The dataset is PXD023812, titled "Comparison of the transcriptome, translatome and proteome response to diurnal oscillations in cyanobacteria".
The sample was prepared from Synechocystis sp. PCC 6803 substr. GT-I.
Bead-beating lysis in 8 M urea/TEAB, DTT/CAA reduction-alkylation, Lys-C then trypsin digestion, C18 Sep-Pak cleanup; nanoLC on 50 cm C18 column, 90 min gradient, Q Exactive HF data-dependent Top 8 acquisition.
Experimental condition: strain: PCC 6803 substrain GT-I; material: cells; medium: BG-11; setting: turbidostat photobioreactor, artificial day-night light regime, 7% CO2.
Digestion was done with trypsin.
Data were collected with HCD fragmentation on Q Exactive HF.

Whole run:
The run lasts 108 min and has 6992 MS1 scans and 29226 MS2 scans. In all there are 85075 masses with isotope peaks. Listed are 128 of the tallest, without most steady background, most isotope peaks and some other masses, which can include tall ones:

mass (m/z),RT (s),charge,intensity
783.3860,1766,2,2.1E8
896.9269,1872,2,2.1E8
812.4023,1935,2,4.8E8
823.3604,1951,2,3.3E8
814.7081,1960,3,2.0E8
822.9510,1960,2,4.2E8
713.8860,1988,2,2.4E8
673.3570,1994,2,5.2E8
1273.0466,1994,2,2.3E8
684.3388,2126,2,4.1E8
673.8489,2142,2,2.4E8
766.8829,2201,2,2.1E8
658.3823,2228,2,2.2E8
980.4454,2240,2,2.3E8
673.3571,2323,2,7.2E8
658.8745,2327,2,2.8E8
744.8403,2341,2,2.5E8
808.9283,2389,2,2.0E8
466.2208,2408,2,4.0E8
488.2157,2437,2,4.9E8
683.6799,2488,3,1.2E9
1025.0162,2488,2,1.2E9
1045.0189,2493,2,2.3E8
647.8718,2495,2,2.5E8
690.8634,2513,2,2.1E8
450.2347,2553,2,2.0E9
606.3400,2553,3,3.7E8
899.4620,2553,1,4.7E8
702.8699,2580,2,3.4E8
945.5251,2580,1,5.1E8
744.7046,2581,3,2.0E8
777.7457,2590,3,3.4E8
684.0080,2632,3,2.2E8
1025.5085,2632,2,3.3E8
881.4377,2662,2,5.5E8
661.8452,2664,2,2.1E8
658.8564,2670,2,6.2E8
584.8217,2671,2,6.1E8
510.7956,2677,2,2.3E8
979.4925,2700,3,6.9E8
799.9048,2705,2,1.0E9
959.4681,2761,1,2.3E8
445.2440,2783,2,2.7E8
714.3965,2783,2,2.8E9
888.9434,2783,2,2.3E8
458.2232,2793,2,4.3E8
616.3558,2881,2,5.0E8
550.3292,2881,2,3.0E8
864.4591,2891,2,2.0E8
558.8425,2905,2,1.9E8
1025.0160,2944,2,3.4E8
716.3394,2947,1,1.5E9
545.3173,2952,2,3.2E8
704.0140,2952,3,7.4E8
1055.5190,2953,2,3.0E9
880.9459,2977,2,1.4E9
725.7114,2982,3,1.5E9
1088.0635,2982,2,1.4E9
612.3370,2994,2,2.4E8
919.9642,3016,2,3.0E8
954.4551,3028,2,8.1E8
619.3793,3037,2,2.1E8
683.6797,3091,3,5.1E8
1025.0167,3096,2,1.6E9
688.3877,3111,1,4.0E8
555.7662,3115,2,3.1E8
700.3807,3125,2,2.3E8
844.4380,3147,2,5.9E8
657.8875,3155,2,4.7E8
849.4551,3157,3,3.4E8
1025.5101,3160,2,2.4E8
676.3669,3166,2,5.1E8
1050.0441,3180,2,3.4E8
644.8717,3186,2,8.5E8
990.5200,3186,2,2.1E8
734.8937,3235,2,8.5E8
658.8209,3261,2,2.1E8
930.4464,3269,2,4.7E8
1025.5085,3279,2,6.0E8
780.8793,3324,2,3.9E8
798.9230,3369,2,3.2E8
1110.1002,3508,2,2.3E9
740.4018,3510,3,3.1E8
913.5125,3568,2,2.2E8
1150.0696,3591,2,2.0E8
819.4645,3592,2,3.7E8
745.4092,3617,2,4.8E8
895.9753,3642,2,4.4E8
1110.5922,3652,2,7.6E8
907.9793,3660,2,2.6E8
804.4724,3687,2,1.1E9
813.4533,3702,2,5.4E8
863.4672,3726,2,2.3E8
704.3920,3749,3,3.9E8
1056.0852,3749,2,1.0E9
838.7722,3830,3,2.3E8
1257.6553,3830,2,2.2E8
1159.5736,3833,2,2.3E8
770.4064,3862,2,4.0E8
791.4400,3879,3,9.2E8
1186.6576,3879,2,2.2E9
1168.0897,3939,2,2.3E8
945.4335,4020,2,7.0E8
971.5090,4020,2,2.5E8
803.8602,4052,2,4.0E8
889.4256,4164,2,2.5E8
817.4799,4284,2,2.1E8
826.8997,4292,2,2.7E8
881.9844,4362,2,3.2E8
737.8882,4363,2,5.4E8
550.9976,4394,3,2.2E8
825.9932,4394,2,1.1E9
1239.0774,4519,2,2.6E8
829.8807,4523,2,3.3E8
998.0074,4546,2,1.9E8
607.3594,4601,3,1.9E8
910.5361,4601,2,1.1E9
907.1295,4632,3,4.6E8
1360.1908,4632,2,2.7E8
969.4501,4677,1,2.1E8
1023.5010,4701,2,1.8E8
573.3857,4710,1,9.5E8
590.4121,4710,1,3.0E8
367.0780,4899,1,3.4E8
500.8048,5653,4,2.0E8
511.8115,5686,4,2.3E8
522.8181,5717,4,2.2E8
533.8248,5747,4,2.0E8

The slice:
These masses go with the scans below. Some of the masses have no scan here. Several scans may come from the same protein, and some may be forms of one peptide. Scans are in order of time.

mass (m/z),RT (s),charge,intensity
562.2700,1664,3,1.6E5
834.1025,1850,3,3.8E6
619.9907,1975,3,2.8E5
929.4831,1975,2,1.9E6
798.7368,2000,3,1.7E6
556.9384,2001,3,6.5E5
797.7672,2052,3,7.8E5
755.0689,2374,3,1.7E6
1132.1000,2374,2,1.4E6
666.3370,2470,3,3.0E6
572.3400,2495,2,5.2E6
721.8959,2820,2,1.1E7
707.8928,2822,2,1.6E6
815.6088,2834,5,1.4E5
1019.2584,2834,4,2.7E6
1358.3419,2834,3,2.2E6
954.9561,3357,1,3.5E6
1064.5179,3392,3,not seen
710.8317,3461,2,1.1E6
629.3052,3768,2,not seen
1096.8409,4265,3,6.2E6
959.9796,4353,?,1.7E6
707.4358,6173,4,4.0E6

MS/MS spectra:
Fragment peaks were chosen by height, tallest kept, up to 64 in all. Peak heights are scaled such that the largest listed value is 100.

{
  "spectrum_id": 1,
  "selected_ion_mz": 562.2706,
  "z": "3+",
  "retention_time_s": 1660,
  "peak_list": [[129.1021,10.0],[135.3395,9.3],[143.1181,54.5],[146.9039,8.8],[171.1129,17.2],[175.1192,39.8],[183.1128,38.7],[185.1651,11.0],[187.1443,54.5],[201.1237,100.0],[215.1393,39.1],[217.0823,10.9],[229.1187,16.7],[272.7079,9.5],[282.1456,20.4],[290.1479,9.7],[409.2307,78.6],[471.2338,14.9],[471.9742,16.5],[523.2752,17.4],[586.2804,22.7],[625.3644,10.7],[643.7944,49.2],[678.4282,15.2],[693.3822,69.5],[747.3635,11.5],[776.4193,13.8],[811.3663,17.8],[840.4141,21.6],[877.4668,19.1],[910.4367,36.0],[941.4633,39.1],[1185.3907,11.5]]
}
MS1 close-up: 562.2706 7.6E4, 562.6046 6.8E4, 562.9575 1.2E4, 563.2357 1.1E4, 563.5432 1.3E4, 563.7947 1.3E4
Labelled peaks:
internal VA-CO	143.1181
internal VA	171.1129
y1	175.1192
a2	201.1237
internal DT	217.0823
b2	229.1187
b3-H2O	282.1456
y3	409.2307
y8 2+	471.2338
y4	523.2752
y10 2+	586.2804
y11 2+	643.7944
y6	693.3822
y7-CH4SO	776.4193
y7	840.4141
y8-CH4SO	877.4668
y8	941.4633
Candidates: {"EVAVDTETM(+15.99)GLNPHR": "secure"}
From: Ribonuclease D (rnd, Q55641)

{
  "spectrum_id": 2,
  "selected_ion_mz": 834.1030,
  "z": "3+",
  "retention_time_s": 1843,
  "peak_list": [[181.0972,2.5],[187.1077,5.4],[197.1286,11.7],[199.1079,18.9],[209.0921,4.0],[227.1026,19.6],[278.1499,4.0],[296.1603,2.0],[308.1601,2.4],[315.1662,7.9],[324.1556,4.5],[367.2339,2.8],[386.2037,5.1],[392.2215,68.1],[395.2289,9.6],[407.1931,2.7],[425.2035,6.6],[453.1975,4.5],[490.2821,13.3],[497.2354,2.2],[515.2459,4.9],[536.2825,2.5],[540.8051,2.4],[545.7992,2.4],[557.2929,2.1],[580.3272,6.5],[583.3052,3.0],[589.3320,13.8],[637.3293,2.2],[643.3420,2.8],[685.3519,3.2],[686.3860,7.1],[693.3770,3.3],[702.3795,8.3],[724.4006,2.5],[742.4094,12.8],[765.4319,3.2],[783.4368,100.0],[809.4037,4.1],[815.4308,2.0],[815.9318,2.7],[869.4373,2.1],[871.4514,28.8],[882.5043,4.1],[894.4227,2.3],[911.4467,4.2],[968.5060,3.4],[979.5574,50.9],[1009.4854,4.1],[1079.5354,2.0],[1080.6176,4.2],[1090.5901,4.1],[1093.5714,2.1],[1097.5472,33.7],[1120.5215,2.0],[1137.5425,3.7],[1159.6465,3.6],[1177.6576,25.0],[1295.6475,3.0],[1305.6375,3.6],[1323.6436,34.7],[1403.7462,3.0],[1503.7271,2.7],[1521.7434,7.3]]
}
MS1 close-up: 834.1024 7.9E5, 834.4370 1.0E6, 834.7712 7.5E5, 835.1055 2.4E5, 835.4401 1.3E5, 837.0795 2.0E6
Labelled peaks:
internal PT-H2O	181.0972
b2	187.1077
internal PV	197.1286
internal PT	199.1079
internal EP-H2O	209.0921
internal EP	227.1026
internal PTP-H2O	278.1499
internal PTP	296.1603
b3	315.1662
internal PEP	324.1556
b4	386.2037
y8 2+	392.2215
internal PTPV	395.2289
internal PEPT	425.2035
internal EPEP	453.1975
y10 2+	490.2821
b5-H2O	497.2354
b5	515.2459
internal PPAAQA	536.2825
y11 2+	540.8051
y12-H2O 2+	580.3272
y6	589.3320
b6	643.3420
y7	686.3860
y14-H2O 2+	693.3770
y14 2+	702.3795
b7-H2O	724.4006
b7	742.4094
y8-H2O	765.4319
y8	783.4368
y16 2+	815.4308
y16 2+ isotope	815.9318
b8	871.4514
y9	882.5043
b9	968.5060
y10	979.5574
b10-H2O	1079.5354
y21 2+	1093.5714
b10	1097.5472
y12-H2O	1159.6465
y12	1177.6576
a12	1295.6475
b12-H2O	1305.6375
b12	1323.6436
y14	1403.7462
b14-H2O	1503.7271
b14	1521.7434
Candidates: {"SVQAEKVEPEPEPTPVPPAAQATK": "secure"}
From: DNA ligase (lig, P73196)

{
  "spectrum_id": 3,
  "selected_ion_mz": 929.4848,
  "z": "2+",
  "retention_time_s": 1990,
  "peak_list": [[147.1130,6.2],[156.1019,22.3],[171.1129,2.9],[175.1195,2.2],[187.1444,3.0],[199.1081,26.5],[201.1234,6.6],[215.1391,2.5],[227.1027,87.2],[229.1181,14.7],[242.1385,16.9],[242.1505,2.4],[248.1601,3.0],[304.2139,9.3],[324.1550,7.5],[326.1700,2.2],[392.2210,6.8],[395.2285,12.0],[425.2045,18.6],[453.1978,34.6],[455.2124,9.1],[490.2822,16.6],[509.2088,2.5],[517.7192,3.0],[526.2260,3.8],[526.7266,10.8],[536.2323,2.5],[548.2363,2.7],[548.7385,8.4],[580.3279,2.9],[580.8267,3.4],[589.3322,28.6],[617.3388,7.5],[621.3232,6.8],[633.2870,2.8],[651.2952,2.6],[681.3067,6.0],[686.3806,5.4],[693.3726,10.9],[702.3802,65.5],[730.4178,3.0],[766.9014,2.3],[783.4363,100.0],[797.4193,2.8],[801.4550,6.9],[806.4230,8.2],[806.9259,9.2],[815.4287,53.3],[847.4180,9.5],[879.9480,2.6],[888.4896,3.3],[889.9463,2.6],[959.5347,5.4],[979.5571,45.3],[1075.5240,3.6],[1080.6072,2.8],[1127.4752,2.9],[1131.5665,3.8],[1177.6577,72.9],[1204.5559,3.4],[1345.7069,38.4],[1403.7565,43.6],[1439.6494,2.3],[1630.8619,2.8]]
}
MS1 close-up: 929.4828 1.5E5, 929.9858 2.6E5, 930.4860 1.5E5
Compared with scan 2, the neutral mass is about 642.33 Da lighter. Shared peaks include scan 2's y7, y8, y10, y10 2+, y12, y14, y14 2+ and y16 2+. Shifted by that mass: scan 2's b8 to 229.1181 (b2 here), b9 to 326.1700 (b3 here), b10 to 455.2124 (b4 here), b12 to 681.3067 (b6 here).
Labelled peaks:
y1	147.1130
internal PT-CO	171.1129
internal PT	199.1081
a2	201.1234
internal EP	227.1027
b2	229.1181
y2	248.1601
internal PEP	324.1550
b3	326.1700
internal PTPV	395.2285
internal PEPT	425.2045
internal EPEP	453.1978
b4	455.2124
y10 2+	490.2822
y12-H2O 2+	580.3279
y12-H2O 2+ isotope	580.8267
y6	589.3322
internal PEPTPV	621.3232
internal PEPEPT	651.2952
b6	681.3067
y7	686.3806
y14-H2O 2+	693.3726
y14 2+	702.3802
y15 2+	766.9014
y8	783.4363
y16-H2O 2+	806.4230
y16-H2O 2+ isotope	806.9259
y16 2+	815.4287
y17 2+	879.9480
y10	979.5571
b10	1075.5240
y11	1080.6072
y12	1177.6577
y14	1403.7565
Candidates: {"VEPEPEPTPVPPAAQATK": "secure"}
From: DNA ligase (lig, P73196)

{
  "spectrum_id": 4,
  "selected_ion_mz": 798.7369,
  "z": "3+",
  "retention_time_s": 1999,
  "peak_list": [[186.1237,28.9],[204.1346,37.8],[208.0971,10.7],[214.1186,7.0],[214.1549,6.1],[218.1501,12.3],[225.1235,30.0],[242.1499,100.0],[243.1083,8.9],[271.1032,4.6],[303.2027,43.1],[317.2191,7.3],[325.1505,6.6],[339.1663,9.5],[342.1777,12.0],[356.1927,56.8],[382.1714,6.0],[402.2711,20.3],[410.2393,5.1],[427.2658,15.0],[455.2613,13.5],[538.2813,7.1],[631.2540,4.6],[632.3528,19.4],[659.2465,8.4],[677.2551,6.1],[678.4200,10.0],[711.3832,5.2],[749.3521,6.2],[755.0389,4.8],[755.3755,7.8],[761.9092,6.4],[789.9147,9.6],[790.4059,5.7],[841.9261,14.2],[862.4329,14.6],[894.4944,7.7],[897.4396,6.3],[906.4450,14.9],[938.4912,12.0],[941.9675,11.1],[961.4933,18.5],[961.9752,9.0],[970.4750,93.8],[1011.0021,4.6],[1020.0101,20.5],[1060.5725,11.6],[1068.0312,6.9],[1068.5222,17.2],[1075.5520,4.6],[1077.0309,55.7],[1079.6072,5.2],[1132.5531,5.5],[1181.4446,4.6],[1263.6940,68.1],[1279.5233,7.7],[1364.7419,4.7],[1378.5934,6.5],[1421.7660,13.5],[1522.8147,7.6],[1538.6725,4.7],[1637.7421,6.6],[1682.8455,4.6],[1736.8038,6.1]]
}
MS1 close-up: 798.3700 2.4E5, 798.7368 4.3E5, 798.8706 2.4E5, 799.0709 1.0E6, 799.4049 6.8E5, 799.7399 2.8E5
Labelled peaks:
y2-H2O	186.1237
y2	204.1346
internal NV	214.1186
a2	214.1549
b2-NH3	225.1235
b2	242.1499
internal QN	243.1083
y3	303.2027
b3-NH3	339.1663
internal QNV	342.1777
b3	356.1927
y4	402.2711
a4	427.2658
b4	455.2613
y12 2+	632.3528
y6	678.4200
y14 2+	711.3832
y15 2+	761.9092
y16 2+	841.9261
y8	894.4944
y17-H2O 2+	897.4396
y17 2+	906.4450
y18 2+	941.9675
y19 2+	970.4750
y20-H2O 2+	1011.0021
y20 2+	1020.0101
y21-H2O 2+	1068.0312
y21-NH3 2+	1068.5222
y21 2+	1077.0309
y10	1079.6072
y22-NH3 2+	1132.5531
y12	1263.6940
y13	1364.7419
y14	1421.7660
y15	1522.8147
y16	1682.8455
Candidates: {"LQNVGAEC(+57.02)TGTPSGKTDYIVVGK": "secure"}
From: DNA ligase (lig, P73196)

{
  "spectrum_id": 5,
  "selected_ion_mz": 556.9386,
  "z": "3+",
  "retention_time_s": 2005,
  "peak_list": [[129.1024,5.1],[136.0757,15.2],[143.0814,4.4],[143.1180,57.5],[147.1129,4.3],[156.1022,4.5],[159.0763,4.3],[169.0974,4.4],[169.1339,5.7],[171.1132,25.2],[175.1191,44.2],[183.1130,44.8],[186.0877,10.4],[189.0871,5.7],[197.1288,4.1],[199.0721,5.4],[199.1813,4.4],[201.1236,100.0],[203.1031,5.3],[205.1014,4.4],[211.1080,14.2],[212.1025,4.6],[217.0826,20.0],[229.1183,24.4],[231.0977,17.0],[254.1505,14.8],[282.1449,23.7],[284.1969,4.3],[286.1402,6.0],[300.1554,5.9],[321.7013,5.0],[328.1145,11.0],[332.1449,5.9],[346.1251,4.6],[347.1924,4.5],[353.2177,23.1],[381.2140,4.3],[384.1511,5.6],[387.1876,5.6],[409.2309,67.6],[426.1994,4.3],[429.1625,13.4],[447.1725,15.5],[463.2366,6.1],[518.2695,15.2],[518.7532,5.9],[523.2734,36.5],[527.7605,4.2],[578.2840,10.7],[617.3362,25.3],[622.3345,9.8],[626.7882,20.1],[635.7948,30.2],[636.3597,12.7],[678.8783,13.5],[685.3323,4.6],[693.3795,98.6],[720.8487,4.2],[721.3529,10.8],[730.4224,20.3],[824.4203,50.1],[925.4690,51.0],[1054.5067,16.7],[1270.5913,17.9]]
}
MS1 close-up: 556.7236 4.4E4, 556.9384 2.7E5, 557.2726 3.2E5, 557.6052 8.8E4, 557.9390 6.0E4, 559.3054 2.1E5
Compared with scan 1, this peptide measures about 16.00 Da lighter. The peaks in common include that scan's b2, y1, y3, y4 and y6. Moved by the same mass, divided by the ion's charge: scan 1's y7 to 824.4203, y8 to 925.4690, y8 2+ to 463.2366, y10 2+ to 578.2840, y11 2+ to 635.7948.
Labelled peaks:
internal VA-CO	143.1180
internal VA	171.1132
y1	175.1191
internal DT-CO	189.0871
internal DT-H2O	199.0721
a2	201.1236
internal TE-CO	203.1031
b2-H2O	211.1080
internal NP	212.1025
internal DT	217.0826
b2	229.1183
internal TE	231.0977
b3-H2O	282.1449
internal AVD	286.1402
b3	300.1554
internal DTE-H2O	328.1145
internal TET	332.1449
internal DTE	346.1251
y6 2+	347.1924
b4-H2O	381.2140
internal AVDT	387.1876
y3	409.2309
internal DTET	447.1725
y8 2+	463.2366
y9-H2O 2+	518.7532
y4	523.2734
y9 2+	527.7605
y10 2+	578.2840
y11-H2O 2+	626.7882
y11 2+	635.7948
y5	636.3597
y12 2+	685.3323
y6	693.3795
y13 2+	720.8487
y7	824.4203
y8	925.4690
y9	1054.5067
y11	1270.5913
Candidates: {"EVAVDTETMGLNPHR": "secure"}
From: Ribonuclease D (rnd, Q55641)

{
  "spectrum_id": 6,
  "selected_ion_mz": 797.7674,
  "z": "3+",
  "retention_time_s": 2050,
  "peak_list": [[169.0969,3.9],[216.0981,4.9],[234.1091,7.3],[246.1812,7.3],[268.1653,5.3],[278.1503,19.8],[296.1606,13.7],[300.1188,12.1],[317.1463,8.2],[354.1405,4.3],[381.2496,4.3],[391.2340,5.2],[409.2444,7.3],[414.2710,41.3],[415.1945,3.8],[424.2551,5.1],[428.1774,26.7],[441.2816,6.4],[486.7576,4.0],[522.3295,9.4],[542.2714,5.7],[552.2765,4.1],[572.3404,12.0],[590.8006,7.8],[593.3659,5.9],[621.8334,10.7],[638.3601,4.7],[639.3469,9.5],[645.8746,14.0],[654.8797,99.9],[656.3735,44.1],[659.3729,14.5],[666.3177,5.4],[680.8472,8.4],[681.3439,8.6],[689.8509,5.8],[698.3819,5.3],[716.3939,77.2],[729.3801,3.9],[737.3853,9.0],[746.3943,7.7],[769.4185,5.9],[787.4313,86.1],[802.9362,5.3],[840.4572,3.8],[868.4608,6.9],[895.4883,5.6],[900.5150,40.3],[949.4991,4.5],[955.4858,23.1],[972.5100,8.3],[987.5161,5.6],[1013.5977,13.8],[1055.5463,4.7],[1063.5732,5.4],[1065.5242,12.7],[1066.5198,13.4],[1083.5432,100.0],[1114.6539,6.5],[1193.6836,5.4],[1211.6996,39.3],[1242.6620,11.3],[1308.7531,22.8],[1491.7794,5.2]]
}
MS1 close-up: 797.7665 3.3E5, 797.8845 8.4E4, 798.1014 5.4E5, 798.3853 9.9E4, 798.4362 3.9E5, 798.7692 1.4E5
Labelled peaks:
internal PA	169.0969
internal QS	216.0981
y2	246.1812
internal PAV	268.1653
internal PPT-H2O	278.1503
internal PPT	296.1606
internal PSD	300.1188
internal PPTL	409.2444
y4	414.2710
internal AQSQ	415.1945
b4-NH3	424.2551
internal QPSD	428.1774
b4	441.2816
internal PPTLI	522.3295
b10 2+	542.2714
y6	572.3404
b11 2+	590.8006
internal PPTLIA	593.3659
b6-H2O	638.3601
b6-NH3	639.3469
y14-H2O 2+	645.8746
y14 2+	654.8797
b6	656.3735
y7	659.3729
b13-H2O 2+	680.8472
b13-NH3 2+	681.3439
b13 2+	689.8509
y8-H2O	698.3819
y8	716.3939
b14-H2O 2+	737.3853
b14 2+	746.3943
y9-H2O	769.4185
y9	787.4313
b15 2+	802.9362
b8	840.4572
y18 2+	868.4608
y10	900.5150
b9	955.4858
y11	1013.5977
a10	1055.5463
b10-H2O	1065.5242
b10-NH3	1066.5198
b10	1083.5432
y12	1114.6539
y13-H2O	1193.6836
y13	1211.6996
y14	1308.7531
b14	1491.7794
Candidates: {"KLAQSQPSDQPPTLIAGSGTPAVK": "secure"}
From: DNA ligase (lig, P73196)

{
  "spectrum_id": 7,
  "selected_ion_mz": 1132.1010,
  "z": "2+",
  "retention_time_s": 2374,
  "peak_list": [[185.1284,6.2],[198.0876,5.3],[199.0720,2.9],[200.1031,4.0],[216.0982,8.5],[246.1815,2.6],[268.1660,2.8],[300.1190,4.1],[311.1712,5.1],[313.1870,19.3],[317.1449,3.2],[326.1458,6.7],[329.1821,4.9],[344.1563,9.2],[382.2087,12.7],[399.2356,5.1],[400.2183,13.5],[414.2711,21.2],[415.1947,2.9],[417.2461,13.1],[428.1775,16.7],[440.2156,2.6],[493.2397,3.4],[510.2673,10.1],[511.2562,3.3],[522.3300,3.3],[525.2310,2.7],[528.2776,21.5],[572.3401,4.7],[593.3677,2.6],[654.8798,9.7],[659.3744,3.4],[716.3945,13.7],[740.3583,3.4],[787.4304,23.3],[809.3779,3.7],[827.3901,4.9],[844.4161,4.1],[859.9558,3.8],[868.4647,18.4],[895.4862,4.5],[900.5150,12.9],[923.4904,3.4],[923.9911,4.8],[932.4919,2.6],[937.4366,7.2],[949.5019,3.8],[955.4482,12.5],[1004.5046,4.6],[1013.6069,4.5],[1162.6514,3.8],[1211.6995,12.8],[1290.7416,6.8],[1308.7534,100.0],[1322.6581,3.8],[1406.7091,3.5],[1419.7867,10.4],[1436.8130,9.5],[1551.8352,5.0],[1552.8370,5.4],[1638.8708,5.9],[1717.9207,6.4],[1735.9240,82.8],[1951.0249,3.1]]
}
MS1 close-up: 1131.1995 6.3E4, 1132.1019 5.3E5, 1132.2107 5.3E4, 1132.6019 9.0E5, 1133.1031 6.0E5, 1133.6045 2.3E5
Relative to scan 6, this peptide measures about 128.09 Da lighter. The peaks in common include scan 6's y8, y9, y10, y11, y13, y14, y14 2+ and y18 2+. Shifted by that mass: that scan's b4 to 313.1870 (b3 here), b6 to 528.2776 (b5 here), b9 to 827.3901 (b8 here), b10 to 955.4482 (b9 here).
Labelled peaks:
b2	185.1284
internal QS-H2O	198.0876
internal AQ	200.1031
internal QS	216.0982
y2	246.1815
internal PAV	268.1660
internal PSD	300.1190
b3	313.1870
internal QSQ-H2O	326.1458
internal IAGS	329.1821
internal QSQ	344.1563
b4-H2O	382.2087
b4	400.2183
y4	414.2711
internal AQSQ	415.1947
internal QPSD	428.1775
b5-H2O	510.2673
b5-NH3	511.2562
internal PPTLI	522.3300
internal PSDQP	525.2310
b5	528.2776
y6	572.3401
internal PPTLIA	593.3677
y14 2+	654.8798
y7	659.3744
y8	716.3945
y9	787.4304
b8-H2O	809.3779
b8	827.3901
y18-NH3 2+	859.9558
y18 2+	868.4647
y10	900.5150
y19-H2O 2+	923.4904
y19-H2O 2+ isotope	923.9911
y19 2+	932.4919
b9-H2O	937.4366
b9	955.4482
y11	1013.6069
y13	1211.6995
y14-H2O	1290.7416
y14	1308.7534
y15-NH3	1419.7867
y15	1436.8130
y16	1551.8352
y16 isotope	1552.8370
y17	1638.8708
y18-H2O	1717.9207
y18	1735.9240
y20	1951.0249
Candidates: {"LAQSQPSDQPPTLIAGSGTPAVK": "secure"}
From: DNA ligase (lig, P73196)

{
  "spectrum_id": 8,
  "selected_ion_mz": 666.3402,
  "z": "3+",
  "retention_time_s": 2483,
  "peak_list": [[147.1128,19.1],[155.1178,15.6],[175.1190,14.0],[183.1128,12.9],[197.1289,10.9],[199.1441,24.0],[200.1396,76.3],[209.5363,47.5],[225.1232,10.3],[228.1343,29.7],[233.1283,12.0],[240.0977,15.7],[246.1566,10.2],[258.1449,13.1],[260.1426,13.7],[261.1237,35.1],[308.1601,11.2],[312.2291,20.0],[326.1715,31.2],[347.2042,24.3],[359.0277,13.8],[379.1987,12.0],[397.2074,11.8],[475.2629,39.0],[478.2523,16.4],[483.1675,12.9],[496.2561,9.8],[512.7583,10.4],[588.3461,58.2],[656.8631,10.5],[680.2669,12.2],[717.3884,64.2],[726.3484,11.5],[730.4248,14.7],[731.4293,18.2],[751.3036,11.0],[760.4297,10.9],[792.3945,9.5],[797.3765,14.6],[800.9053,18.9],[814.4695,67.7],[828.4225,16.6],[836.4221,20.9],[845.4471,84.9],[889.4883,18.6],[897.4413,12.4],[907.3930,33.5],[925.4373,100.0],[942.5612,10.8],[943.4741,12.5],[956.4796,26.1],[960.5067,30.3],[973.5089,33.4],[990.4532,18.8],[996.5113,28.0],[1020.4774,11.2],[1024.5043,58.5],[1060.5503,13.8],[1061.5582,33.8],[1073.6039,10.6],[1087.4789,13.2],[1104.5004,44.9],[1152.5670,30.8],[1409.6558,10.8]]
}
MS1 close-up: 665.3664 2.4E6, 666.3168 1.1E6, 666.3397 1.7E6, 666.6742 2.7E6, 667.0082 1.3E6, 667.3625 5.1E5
Labelled peaks:
y1	175.1190
a2	197.1289
b2	225.1232
y2	246.1566
b3-H2O	308.1601
b3	326.1715
y3	347.2042
b4-H2O	379.1987
b4	397.2074
y4	475.2629
y8-H2O 2+	478.2523
b9 2+	512.7583
y5	588.3461
y6	717.3884
y13-NH3 2+	792.3945
b7	797.3765
y13 2+	800.9053
y7-NH3	828.4225
y14 2+	836.4221
y7	845.4471
a8	897.4413
b8	925.4373
y8-NH3	956.4796
y8	973.5089
a9	996.5113
b9	1024.5043
b10	1152.5670
b12	1409.6558
Candidates: {"(-17.03)-QLTAERDQVQQELQTAR": "secure"}
From: DNA ligase (lig, P73196)
Likely also present: NLNTYTEWYK (2+), giving y1 147.1128, b2 228.1343, y3 496.2561, y5 726.3484, y7 990.4532, y8 1104.5004

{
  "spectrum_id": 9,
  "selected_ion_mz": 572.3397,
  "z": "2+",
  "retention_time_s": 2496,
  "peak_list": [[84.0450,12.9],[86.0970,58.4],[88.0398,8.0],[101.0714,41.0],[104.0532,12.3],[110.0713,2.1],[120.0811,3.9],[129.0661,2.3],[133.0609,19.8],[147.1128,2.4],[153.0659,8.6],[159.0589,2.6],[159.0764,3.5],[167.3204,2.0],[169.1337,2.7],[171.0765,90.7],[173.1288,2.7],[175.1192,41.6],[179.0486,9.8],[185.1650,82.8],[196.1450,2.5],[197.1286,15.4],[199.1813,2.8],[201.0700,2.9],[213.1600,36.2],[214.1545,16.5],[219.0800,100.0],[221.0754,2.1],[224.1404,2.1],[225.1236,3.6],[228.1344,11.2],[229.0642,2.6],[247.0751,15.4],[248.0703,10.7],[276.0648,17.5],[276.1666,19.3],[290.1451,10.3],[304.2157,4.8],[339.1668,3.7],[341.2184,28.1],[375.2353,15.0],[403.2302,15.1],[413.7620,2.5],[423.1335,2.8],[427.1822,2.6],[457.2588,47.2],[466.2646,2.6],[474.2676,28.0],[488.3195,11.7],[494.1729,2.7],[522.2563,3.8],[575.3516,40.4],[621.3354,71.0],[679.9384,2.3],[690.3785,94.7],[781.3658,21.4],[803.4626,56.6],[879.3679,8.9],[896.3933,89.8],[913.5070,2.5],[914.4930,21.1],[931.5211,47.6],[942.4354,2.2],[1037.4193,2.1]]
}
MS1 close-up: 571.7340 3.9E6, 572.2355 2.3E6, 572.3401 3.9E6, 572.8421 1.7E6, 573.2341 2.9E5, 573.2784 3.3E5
Labelled peaks:
imm Q-NH3	84.0450
imm L/I	86.0970
imm Q	101.0714
y1	175.1192
a2	185.1650
b2	213.1600
internal VQ	228.1344
y2	276.1666
b3	341.2184
y3	375.2353
y8-H2O 2+	457.2588
y8 2+	466.2646
y4	488.3195
y5	575.3516
y6	690.3785
y7	803.4626
y8-H2O	913.5070
y8-NH3	914.4930
y8	931.5211
Candidates: {"LVQLN(+0.98)SLVTR": "secure"}
From: DNA ligase (lig, P73196)

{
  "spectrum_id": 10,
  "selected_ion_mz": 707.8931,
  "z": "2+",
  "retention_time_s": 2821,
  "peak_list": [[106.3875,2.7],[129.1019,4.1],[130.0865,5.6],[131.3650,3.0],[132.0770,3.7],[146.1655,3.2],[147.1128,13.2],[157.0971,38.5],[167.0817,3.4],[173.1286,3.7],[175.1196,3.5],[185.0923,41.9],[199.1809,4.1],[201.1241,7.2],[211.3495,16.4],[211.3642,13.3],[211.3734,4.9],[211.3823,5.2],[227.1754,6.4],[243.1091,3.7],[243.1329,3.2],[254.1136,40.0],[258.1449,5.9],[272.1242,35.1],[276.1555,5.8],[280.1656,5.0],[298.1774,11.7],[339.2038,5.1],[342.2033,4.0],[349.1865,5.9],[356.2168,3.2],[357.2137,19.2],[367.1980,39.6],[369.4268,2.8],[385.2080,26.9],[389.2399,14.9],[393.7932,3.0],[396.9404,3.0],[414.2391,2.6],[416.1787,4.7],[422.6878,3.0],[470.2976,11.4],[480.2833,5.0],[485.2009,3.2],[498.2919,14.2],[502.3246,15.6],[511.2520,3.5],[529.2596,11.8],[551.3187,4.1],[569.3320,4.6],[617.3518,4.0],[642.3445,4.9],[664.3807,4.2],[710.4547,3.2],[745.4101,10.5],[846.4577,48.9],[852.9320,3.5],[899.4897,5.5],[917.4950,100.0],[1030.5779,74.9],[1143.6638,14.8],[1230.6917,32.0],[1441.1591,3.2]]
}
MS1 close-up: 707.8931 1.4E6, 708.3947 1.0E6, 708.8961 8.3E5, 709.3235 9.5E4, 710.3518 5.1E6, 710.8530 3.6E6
Labelled peaks:
y1-H2O	129.1019
y1-NH3	130.0865
y1	147.1128
a2	157.0971
b2-H2O	167.0817
internal SL-CO	173.1286
b2	185.0923
internal LL-CO	199.1809
internal SL	201.1241
internal LL	227.1754
internal LE	243.1329
b3-H2O	254.1136
y2-H2O	258.1449
b3	272.1242
y2	276.1555
internal PSL-H2O	280.1656
internal PSL	298.1774
internal DIL	342.2033
internal ILE	356.2168
a4	357.2137
b4-H2O	367.1980
b4	385.2080
y3	389.2399
internal ATQD	416.1787
a5	470.2976
b5-H2O	480.2833
b5	498.2919
y4	502.3246
b6-H2O	551.3187
b6	569.3320
y5	617.3518
y12 2+	664.3807
y6	745.4101
y7	846.4577
y8-H2O	899.4897
y8	917.4950
y9	1030.5779
y10	1143.6638
y11	1230.6917
Candidates: {"SPSLLATQDILEK": "secure"}
From: Sll1634 protein (sll1634, P73453)

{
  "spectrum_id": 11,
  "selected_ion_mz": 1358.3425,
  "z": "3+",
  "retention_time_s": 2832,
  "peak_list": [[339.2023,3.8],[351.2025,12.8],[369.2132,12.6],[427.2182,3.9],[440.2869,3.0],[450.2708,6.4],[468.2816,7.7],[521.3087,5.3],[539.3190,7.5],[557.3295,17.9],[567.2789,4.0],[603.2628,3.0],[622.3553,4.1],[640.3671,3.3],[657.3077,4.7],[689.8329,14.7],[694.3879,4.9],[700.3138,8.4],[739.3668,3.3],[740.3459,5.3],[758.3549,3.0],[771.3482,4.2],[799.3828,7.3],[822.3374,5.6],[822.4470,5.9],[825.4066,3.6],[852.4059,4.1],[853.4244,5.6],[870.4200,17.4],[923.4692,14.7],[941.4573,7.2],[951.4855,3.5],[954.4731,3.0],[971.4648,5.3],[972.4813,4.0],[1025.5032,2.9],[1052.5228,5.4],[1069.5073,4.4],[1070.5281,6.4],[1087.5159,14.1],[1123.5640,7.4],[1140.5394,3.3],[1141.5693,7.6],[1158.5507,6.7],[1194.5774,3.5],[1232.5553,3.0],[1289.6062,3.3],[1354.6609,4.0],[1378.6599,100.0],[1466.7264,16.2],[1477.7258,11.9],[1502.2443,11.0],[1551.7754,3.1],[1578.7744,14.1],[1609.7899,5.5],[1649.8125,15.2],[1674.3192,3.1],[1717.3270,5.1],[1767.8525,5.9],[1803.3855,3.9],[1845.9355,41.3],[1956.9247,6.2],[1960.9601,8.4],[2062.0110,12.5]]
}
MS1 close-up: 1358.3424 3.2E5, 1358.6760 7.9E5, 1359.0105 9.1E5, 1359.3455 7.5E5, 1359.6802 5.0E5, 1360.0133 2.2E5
Labelled peaks:
internal APVA	339.2023
b4-H2O	351.2025
b4	369.2132
internal PTVE	427.2182
a5	440.2869
b5-H2O	450.2708
b5	468.2816
b6-H2O	521.3087
b6	539.3190
y5	557.3295
b7-H2O	622.3553
b7	640.3671
internal PTVETE	657.3077
y13 2+	689.8329
y6	694.3879
y14 2+	739.3668
y8	822.4470
y16 2+	825.4066
y18 2+	923.4692
y9	951.4855
b10	971.4648
b11-H2O	1052.5228
b11	1070.5281
b12-H2O	1123.5640
b12	1141.5693
y11	1194.5774
y13	1378.6599
y28 2+	1466.7264
y14	1477.7258
y29 2+	1502.2443
y30 2+	1551.7754
y15	1578.7744
y16	1649.8125
y33 2+	1717.3270
y34 2+	1767.8525
y35 2+	1803.3855
y18	1845.9355
y19	1960.9601
y20	2062.0110
Candidates: {"TVAPVATSEDVAPTVETETITDPVATVPSNEEGAHPLAEK": "probable"}
From: DNA ligase (lig, P73196)

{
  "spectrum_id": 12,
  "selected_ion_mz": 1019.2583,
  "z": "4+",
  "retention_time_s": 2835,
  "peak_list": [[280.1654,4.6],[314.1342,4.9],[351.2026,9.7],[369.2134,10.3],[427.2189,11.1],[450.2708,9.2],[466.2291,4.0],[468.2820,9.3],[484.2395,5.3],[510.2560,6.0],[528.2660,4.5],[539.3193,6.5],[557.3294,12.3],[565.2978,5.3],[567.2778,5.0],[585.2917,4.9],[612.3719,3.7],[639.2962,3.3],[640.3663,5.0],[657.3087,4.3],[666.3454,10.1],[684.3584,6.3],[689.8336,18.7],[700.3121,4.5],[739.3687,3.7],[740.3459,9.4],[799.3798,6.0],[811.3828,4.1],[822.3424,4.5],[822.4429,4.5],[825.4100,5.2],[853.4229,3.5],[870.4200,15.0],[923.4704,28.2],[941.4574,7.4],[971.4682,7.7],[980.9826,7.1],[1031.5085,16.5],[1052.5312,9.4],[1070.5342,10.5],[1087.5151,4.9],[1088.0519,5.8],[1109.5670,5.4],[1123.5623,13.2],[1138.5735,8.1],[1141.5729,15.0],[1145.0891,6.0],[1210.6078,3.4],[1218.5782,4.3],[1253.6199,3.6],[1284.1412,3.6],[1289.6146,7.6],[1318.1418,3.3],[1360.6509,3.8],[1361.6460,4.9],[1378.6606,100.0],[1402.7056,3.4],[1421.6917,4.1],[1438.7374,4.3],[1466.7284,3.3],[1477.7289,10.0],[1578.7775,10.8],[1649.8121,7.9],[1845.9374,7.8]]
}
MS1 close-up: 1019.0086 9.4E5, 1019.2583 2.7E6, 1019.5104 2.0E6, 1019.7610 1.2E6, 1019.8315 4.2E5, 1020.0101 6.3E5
Labelled peaks:
internal TDP	314.1342
b4-H2O	351.2026
b4	369.2134
internal PTVE	427.2189
b5-H2O	450.2708
b5	468.2820
internal PTVET	528.2660
b6	539.3193
y5	557.3294
internal PVATSE	585.2917
a7	612.3719
b7	640.3663
internal PTVETE	657.3087
y13 2+	689.8336
y14 2+	739.3687
y8	822.4429
y16 2+	825.4100
y18 2+	923.4704
b10	971.4682
y19 2+	980.9826
y20 2+	1031.5085
b11-H2O	1052.5312
b11	1070.5342
y21 2+	1088.0519
b12-H2O	1123.5623
y22 2+	1138.5735
b12	1141.5729
y24 2+	1253.6199
y25 2+	1318.1418
y13-H2O	1360.6509
y13-NH3	1361.6460
y13	1378.6606
b15	1438.7374
y28 2+	1466.7284
y14	1477.7289
y15	1578.7775
y16	1649.8121
y18	1845.9374
Candidates: {"TVAPVATSEDVAPTVETETITDPVATVPSNEEGAHPLAEK via the M+1 peak": "secure"}
From: DNA ligase (lig, P73196)

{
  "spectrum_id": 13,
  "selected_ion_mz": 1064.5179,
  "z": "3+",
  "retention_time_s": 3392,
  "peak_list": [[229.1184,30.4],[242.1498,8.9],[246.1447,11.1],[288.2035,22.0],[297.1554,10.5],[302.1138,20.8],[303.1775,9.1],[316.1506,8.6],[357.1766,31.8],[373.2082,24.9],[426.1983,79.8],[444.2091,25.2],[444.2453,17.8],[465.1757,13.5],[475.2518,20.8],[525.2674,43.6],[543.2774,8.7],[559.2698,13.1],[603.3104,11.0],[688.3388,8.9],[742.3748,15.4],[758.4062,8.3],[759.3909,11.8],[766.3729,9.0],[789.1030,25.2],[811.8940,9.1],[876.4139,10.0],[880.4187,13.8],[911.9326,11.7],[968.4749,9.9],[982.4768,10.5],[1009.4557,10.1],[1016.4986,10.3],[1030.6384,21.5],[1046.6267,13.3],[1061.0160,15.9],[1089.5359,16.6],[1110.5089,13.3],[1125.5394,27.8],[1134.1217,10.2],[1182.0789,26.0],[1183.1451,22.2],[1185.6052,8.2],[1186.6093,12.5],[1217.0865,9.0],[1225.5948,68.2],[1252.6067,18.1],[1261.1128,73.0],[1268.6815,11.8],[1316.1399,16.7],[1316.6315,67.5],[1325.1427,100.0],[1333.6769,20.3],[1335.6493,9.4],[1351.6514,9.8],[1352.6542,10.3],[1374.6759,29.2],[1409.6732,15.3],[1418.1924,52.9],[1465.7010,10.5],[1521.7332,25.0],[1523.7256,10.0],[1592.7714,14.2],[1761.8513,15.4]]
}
Labelled peaks:
b2	229.1184
internal LQ	242.1498
b3	357.1766
b4-H2O	426.1983
b4	444.2091
y4	475.2518
b5-H2O	525.2674
b5	543.2774
y5	603.3104
b7	742.3748
y6	766.3729
y13 2+	811.8940
y14 2+	876.4139
y7	880.4187
y15 2+	911.9326
y16 2+	968.4749
y8	1009.4557
y18 2+	1061.0160
y9	1110.5089
y19 2+	1125.5394
y20 2+	1182.0789
y21-NH3 2+	1217.0865
y21 2+	1225.5948
y22-NH3 2+	1252.6067
y22 2+	1261.1128
y23-H2O 2+	1316.1399
y23-NH3 2+	1316.6315
y23 2+	1325.1427
y11	1351.6514
y11 isotope	1352.6542
y24 2+	1374.6759
y25-NH3 2+	1409.6732
y25 2+	1418.1924
Candidates: {"DLQSVQASLENALAERN(+0.98)QLTENYQAQEK": "probable"}
From: DNA ligase (lig, P73196)

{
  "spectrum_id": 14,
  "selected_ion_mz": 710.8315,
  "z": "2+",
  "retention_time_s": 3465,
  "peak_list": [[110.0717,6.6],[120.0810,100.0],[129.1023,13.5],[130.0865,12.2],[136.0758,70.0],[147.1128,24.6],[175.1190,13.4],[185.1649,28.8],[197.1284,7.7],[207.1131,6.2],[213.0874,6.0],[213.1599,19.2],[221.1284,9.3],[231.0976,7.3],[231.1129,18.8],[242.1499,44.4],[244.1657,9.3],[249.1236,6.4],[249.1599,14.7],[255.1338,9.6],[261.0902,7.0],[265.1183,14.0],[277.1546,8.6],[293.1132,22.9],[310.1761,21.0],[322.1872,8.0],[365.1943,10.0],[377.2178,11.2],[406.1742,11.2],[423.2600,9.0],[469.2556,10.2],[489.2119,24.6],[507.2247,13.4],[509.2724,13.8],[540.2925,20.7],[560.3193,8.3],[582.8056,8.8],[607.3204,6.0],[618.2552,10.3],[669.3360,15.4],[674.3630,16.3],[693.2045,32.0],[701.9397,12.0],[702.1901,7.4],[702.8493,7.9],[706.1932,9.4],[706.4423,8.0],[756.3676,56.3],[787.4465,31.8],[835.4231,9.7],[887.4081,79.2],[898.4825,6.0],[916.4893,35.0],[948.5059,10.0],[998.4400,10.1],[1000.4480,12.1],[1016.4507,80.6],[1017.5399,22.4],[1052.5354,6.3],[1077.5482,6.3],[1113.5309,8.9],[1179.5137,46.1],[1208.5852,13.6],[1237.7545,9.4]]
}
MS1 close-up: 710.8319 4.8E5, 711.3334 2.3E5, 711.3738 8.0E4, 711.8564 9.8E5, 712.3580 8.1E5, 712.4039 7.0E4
Labelled peaks:
imm F	120.0810
imm Y	136.0758
y1	175.1190
b3	242.1499
internal LY-CO	249.1599
internal EM	261.0902
internal YE-CO	265.1183
internal LY	277.1546
internal YE	293.1132
y2	322.1872
y3	469.2556
y4	540.2925
y5	669.3360
y6	756.3676
y7	887.4081
y8-H2O	998.4400
y8	1016.4507
y9	1179.5137
Candidates: {"AGLYEMSEAFFR": "secure"}
From: Glutaminase (glsA, P73903)

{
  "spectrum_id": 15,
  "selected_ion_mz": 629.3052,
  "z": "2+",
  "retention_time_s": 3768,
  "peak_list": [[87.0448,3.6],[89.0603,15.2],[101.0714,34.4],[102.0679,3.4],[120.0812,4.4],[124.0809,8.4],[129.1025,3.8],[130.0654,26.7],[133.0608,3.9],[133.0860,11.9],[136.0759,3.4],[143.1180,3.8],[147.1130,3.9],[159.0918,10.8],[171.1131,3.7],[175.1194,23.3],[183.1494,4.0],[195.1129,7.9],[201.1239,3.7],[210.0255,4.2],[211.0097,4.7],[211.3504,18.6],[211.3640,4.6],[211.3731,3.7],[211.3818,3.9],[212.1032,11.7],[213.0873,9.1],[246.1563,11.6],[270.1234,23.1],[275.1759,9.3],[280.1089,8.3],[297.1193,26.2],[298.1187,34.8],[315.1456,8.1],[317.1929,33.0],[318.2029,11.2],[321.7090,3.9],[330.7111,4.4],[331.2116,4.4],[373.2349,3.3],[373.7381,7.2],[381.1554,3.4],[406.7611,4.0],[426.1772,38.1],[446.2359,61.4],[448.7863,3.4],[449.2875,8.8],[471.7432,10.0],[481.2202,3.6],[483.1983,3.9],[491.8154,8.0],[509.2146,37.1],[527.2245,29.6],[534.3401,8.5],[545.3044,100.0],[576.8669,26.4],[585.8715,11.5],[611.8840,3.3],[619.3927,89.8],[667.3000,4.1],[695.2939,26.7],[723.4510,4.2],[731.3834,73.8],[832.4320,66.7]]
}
Labelled peaks:
imm Q	101.0714
imm W	159.0918
y1	175.1194
y2	246.1563
a2	270.1234
b2-H2O	280.1089
b2	298.1187
internal WQ	315.1456
y3	317.1929
b3	426.1772
y4	446.2359
y8-H2O 2+	471.7432
b4-H2O	509.2146
b4	527.2245
y5	545.3044
b5-H2O	695.2939
y6	731.3834
y7	832.4320
Candidates: {"(-17.03)-QWQTWVEAAR": "secure"}
From: Glutaminase (glsA, P73903)

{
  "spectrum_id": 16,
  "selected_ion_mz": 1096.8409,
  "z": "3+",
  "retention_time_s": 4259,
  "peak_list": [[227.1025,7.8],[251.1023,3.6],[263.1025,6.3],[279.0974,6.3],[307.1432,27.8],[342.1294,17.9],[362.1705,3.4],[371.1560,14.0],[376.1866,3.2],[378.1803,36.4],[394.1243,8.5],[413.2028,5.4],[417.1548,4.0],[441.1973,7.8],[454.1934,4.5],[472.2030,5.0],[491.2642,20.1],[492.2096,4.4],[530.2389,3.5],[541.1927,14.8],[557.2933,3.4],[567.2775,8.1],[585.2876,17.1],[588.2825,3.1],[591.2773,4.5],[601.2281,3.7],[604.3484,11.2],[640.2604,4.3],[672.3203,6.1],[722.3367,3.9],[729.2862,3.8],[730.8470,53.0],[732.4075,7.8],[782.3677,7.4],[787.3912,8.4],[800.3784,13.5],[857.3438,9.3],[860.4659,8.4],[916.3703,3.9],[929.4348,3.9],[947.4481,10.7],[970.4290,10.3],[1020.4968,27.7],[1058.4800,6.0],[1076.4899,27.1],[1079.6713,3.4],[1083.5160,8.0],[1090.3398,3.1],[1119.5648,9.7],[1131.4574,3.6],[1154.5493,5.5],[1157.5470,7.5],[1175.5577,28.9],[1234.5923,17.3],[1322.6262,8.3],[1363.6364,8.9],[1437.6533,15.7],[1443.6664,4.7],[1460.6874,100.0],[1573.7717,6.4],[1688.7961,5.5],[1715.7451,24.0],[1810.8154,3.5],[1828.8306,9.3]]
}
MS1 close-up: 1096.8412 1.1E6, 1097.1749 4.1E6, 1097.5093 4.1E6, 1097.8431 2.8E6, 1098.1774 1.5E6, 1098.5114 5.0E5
Labelled peaks:
internal PE	227.1025
internal DY-CO	251.1023
internal FD	263.1025
internal DY	279.0974
y2	307.1432
internal PED	342.1294
internal VFD	362.1705
b4	371.1560
internal FEV	376.1866
y3	378.1803
internal DYD	394.1243
internal C(+57.02)QQ	417.1548
internal PEDV	441.1973
b5-H2O	454.1934
b5	472.2030
y4	491.2642
internal SQFE	492.2096
internal C(+57.02)QQL	530.2389
internal FDYD	541.1927
a6	557.2933
b6-H2O	567.2775
b6	585.2876
internal PEDVC(+57.02)	601.2281
y5	604.3484
b7	672.3203
y12-NH3 2+	722.3367
internal PEDVC(+57.02)Q	729.2862
y12 2+	730.8470
y6	732.4075
b8-H2O	782.3677
y13 2+	787.3912
b8	800.3784
y7	860.4659
b9-H2O	929.4348
b9	947.4481
y8	1020.4968
b10-H2O	1058.4800
b10	1076.4899
y9	1119.5648
b11-H2O	1157.5470
b11	1175.5577
y10	1234.5923
b12	1322.6262
y11	1363.6364
b13	1437.6533
y12-NH3	1443.6664
y12	1460.6874
y13	1573.7717
y14	1688.7961
b15	1715.7451
b16-H2O	1810.8154
b16	1828.8306
Candidates: {"PSADTLSQFEVFDYDLPEDVC(+57.02)QQLLAC(+57.02)K": "secure"}
From: Ribonuclease D (rnd, Q55641)

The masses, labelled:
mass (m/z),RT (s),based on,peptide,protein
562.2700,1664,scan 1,EVAVDTETM(+15.99)GLNPHR,rnd
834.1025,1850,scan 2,SVQAEKVEPEPEPTPVPPAAQATK,lig
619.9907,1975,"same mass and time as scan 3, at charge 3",VEPEPEPTPVPPAAQATK,lig
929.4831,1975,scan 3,VEPEPEPTPVPPAAQATK,lig
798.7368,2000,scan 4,LQNVGAEC(+57.02)TGTPSGKTDYIVVGK,lig
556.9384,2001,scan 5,EVAVDTETMGLNPHR,rnd
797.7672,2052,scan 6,KLAQSQPSDQPPTLIAGSGTPAVK,lig
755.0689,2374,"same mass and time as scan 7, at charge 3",LAQSQPSDQPPTLIAGSGTPAVK,lig
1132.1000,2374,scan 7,LAQSQPSDQPPTLIAGSGTPAVK,lig
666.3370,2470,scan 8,(-17.03)-QLTAERDQVQQELQTAR,lig
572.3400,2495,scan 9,LVQLN(+0.98)SLVTR,lig
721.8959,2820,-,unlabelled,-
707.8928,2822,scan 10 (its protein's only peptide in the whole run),SPSLLATQDILEK,Sll1634 protein (P73453) (rests on one peptide)
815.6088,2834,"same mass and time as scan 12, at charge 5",TVAPVATSEDVAPTVETETITDPVATVPSNEEGAHPLAEK via the M+1 peak,lig
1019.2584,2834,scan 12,TVAPVATSEDVAPTVETETITDPVATVPSNEEGAHPLAEK via the M+1 peak,lig
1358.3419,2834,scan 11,TVAPVATSEDVAPTVETETITDPVATVPSNEEGAHPLAEK,lig
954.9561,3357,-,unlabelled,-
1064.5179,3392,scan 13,DLQSVQASLENALAERN(+0.98)QLTENYQAQEK,lig
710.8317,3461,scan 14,AGLYEMSEAFFR,glsA
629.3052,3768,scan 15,(-17.03)-QWQTWVEAAR,glsA
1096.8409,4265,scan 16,PSADTLSQFEVFDYDLPEDVC(+57.02)QQLLAC(+57.02)K,rnd
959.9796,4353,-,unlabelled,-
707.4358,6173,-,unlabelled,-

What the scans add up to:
- Scans 1, 5 and 16: 2 peptides of Ribonuclease D (rnd, Q55641). These scans cover residues 2-44 of its 217 residues.
- Scans 2, 3, 4, 6, 7, 8, 9, 11, 12 and 13: 9 peptides of DNA ligase (lig, P73196). These scans cover residues 33-56, 83-110, 165-174, 228-244, 391-414, 453-492 and 512-534 of its 562 residues.
- Scans 14 and 15: 2 peptides of Glutaminase (glsA, P73903). These scans cover residues 35-44 and 260-271 of its 327 residues.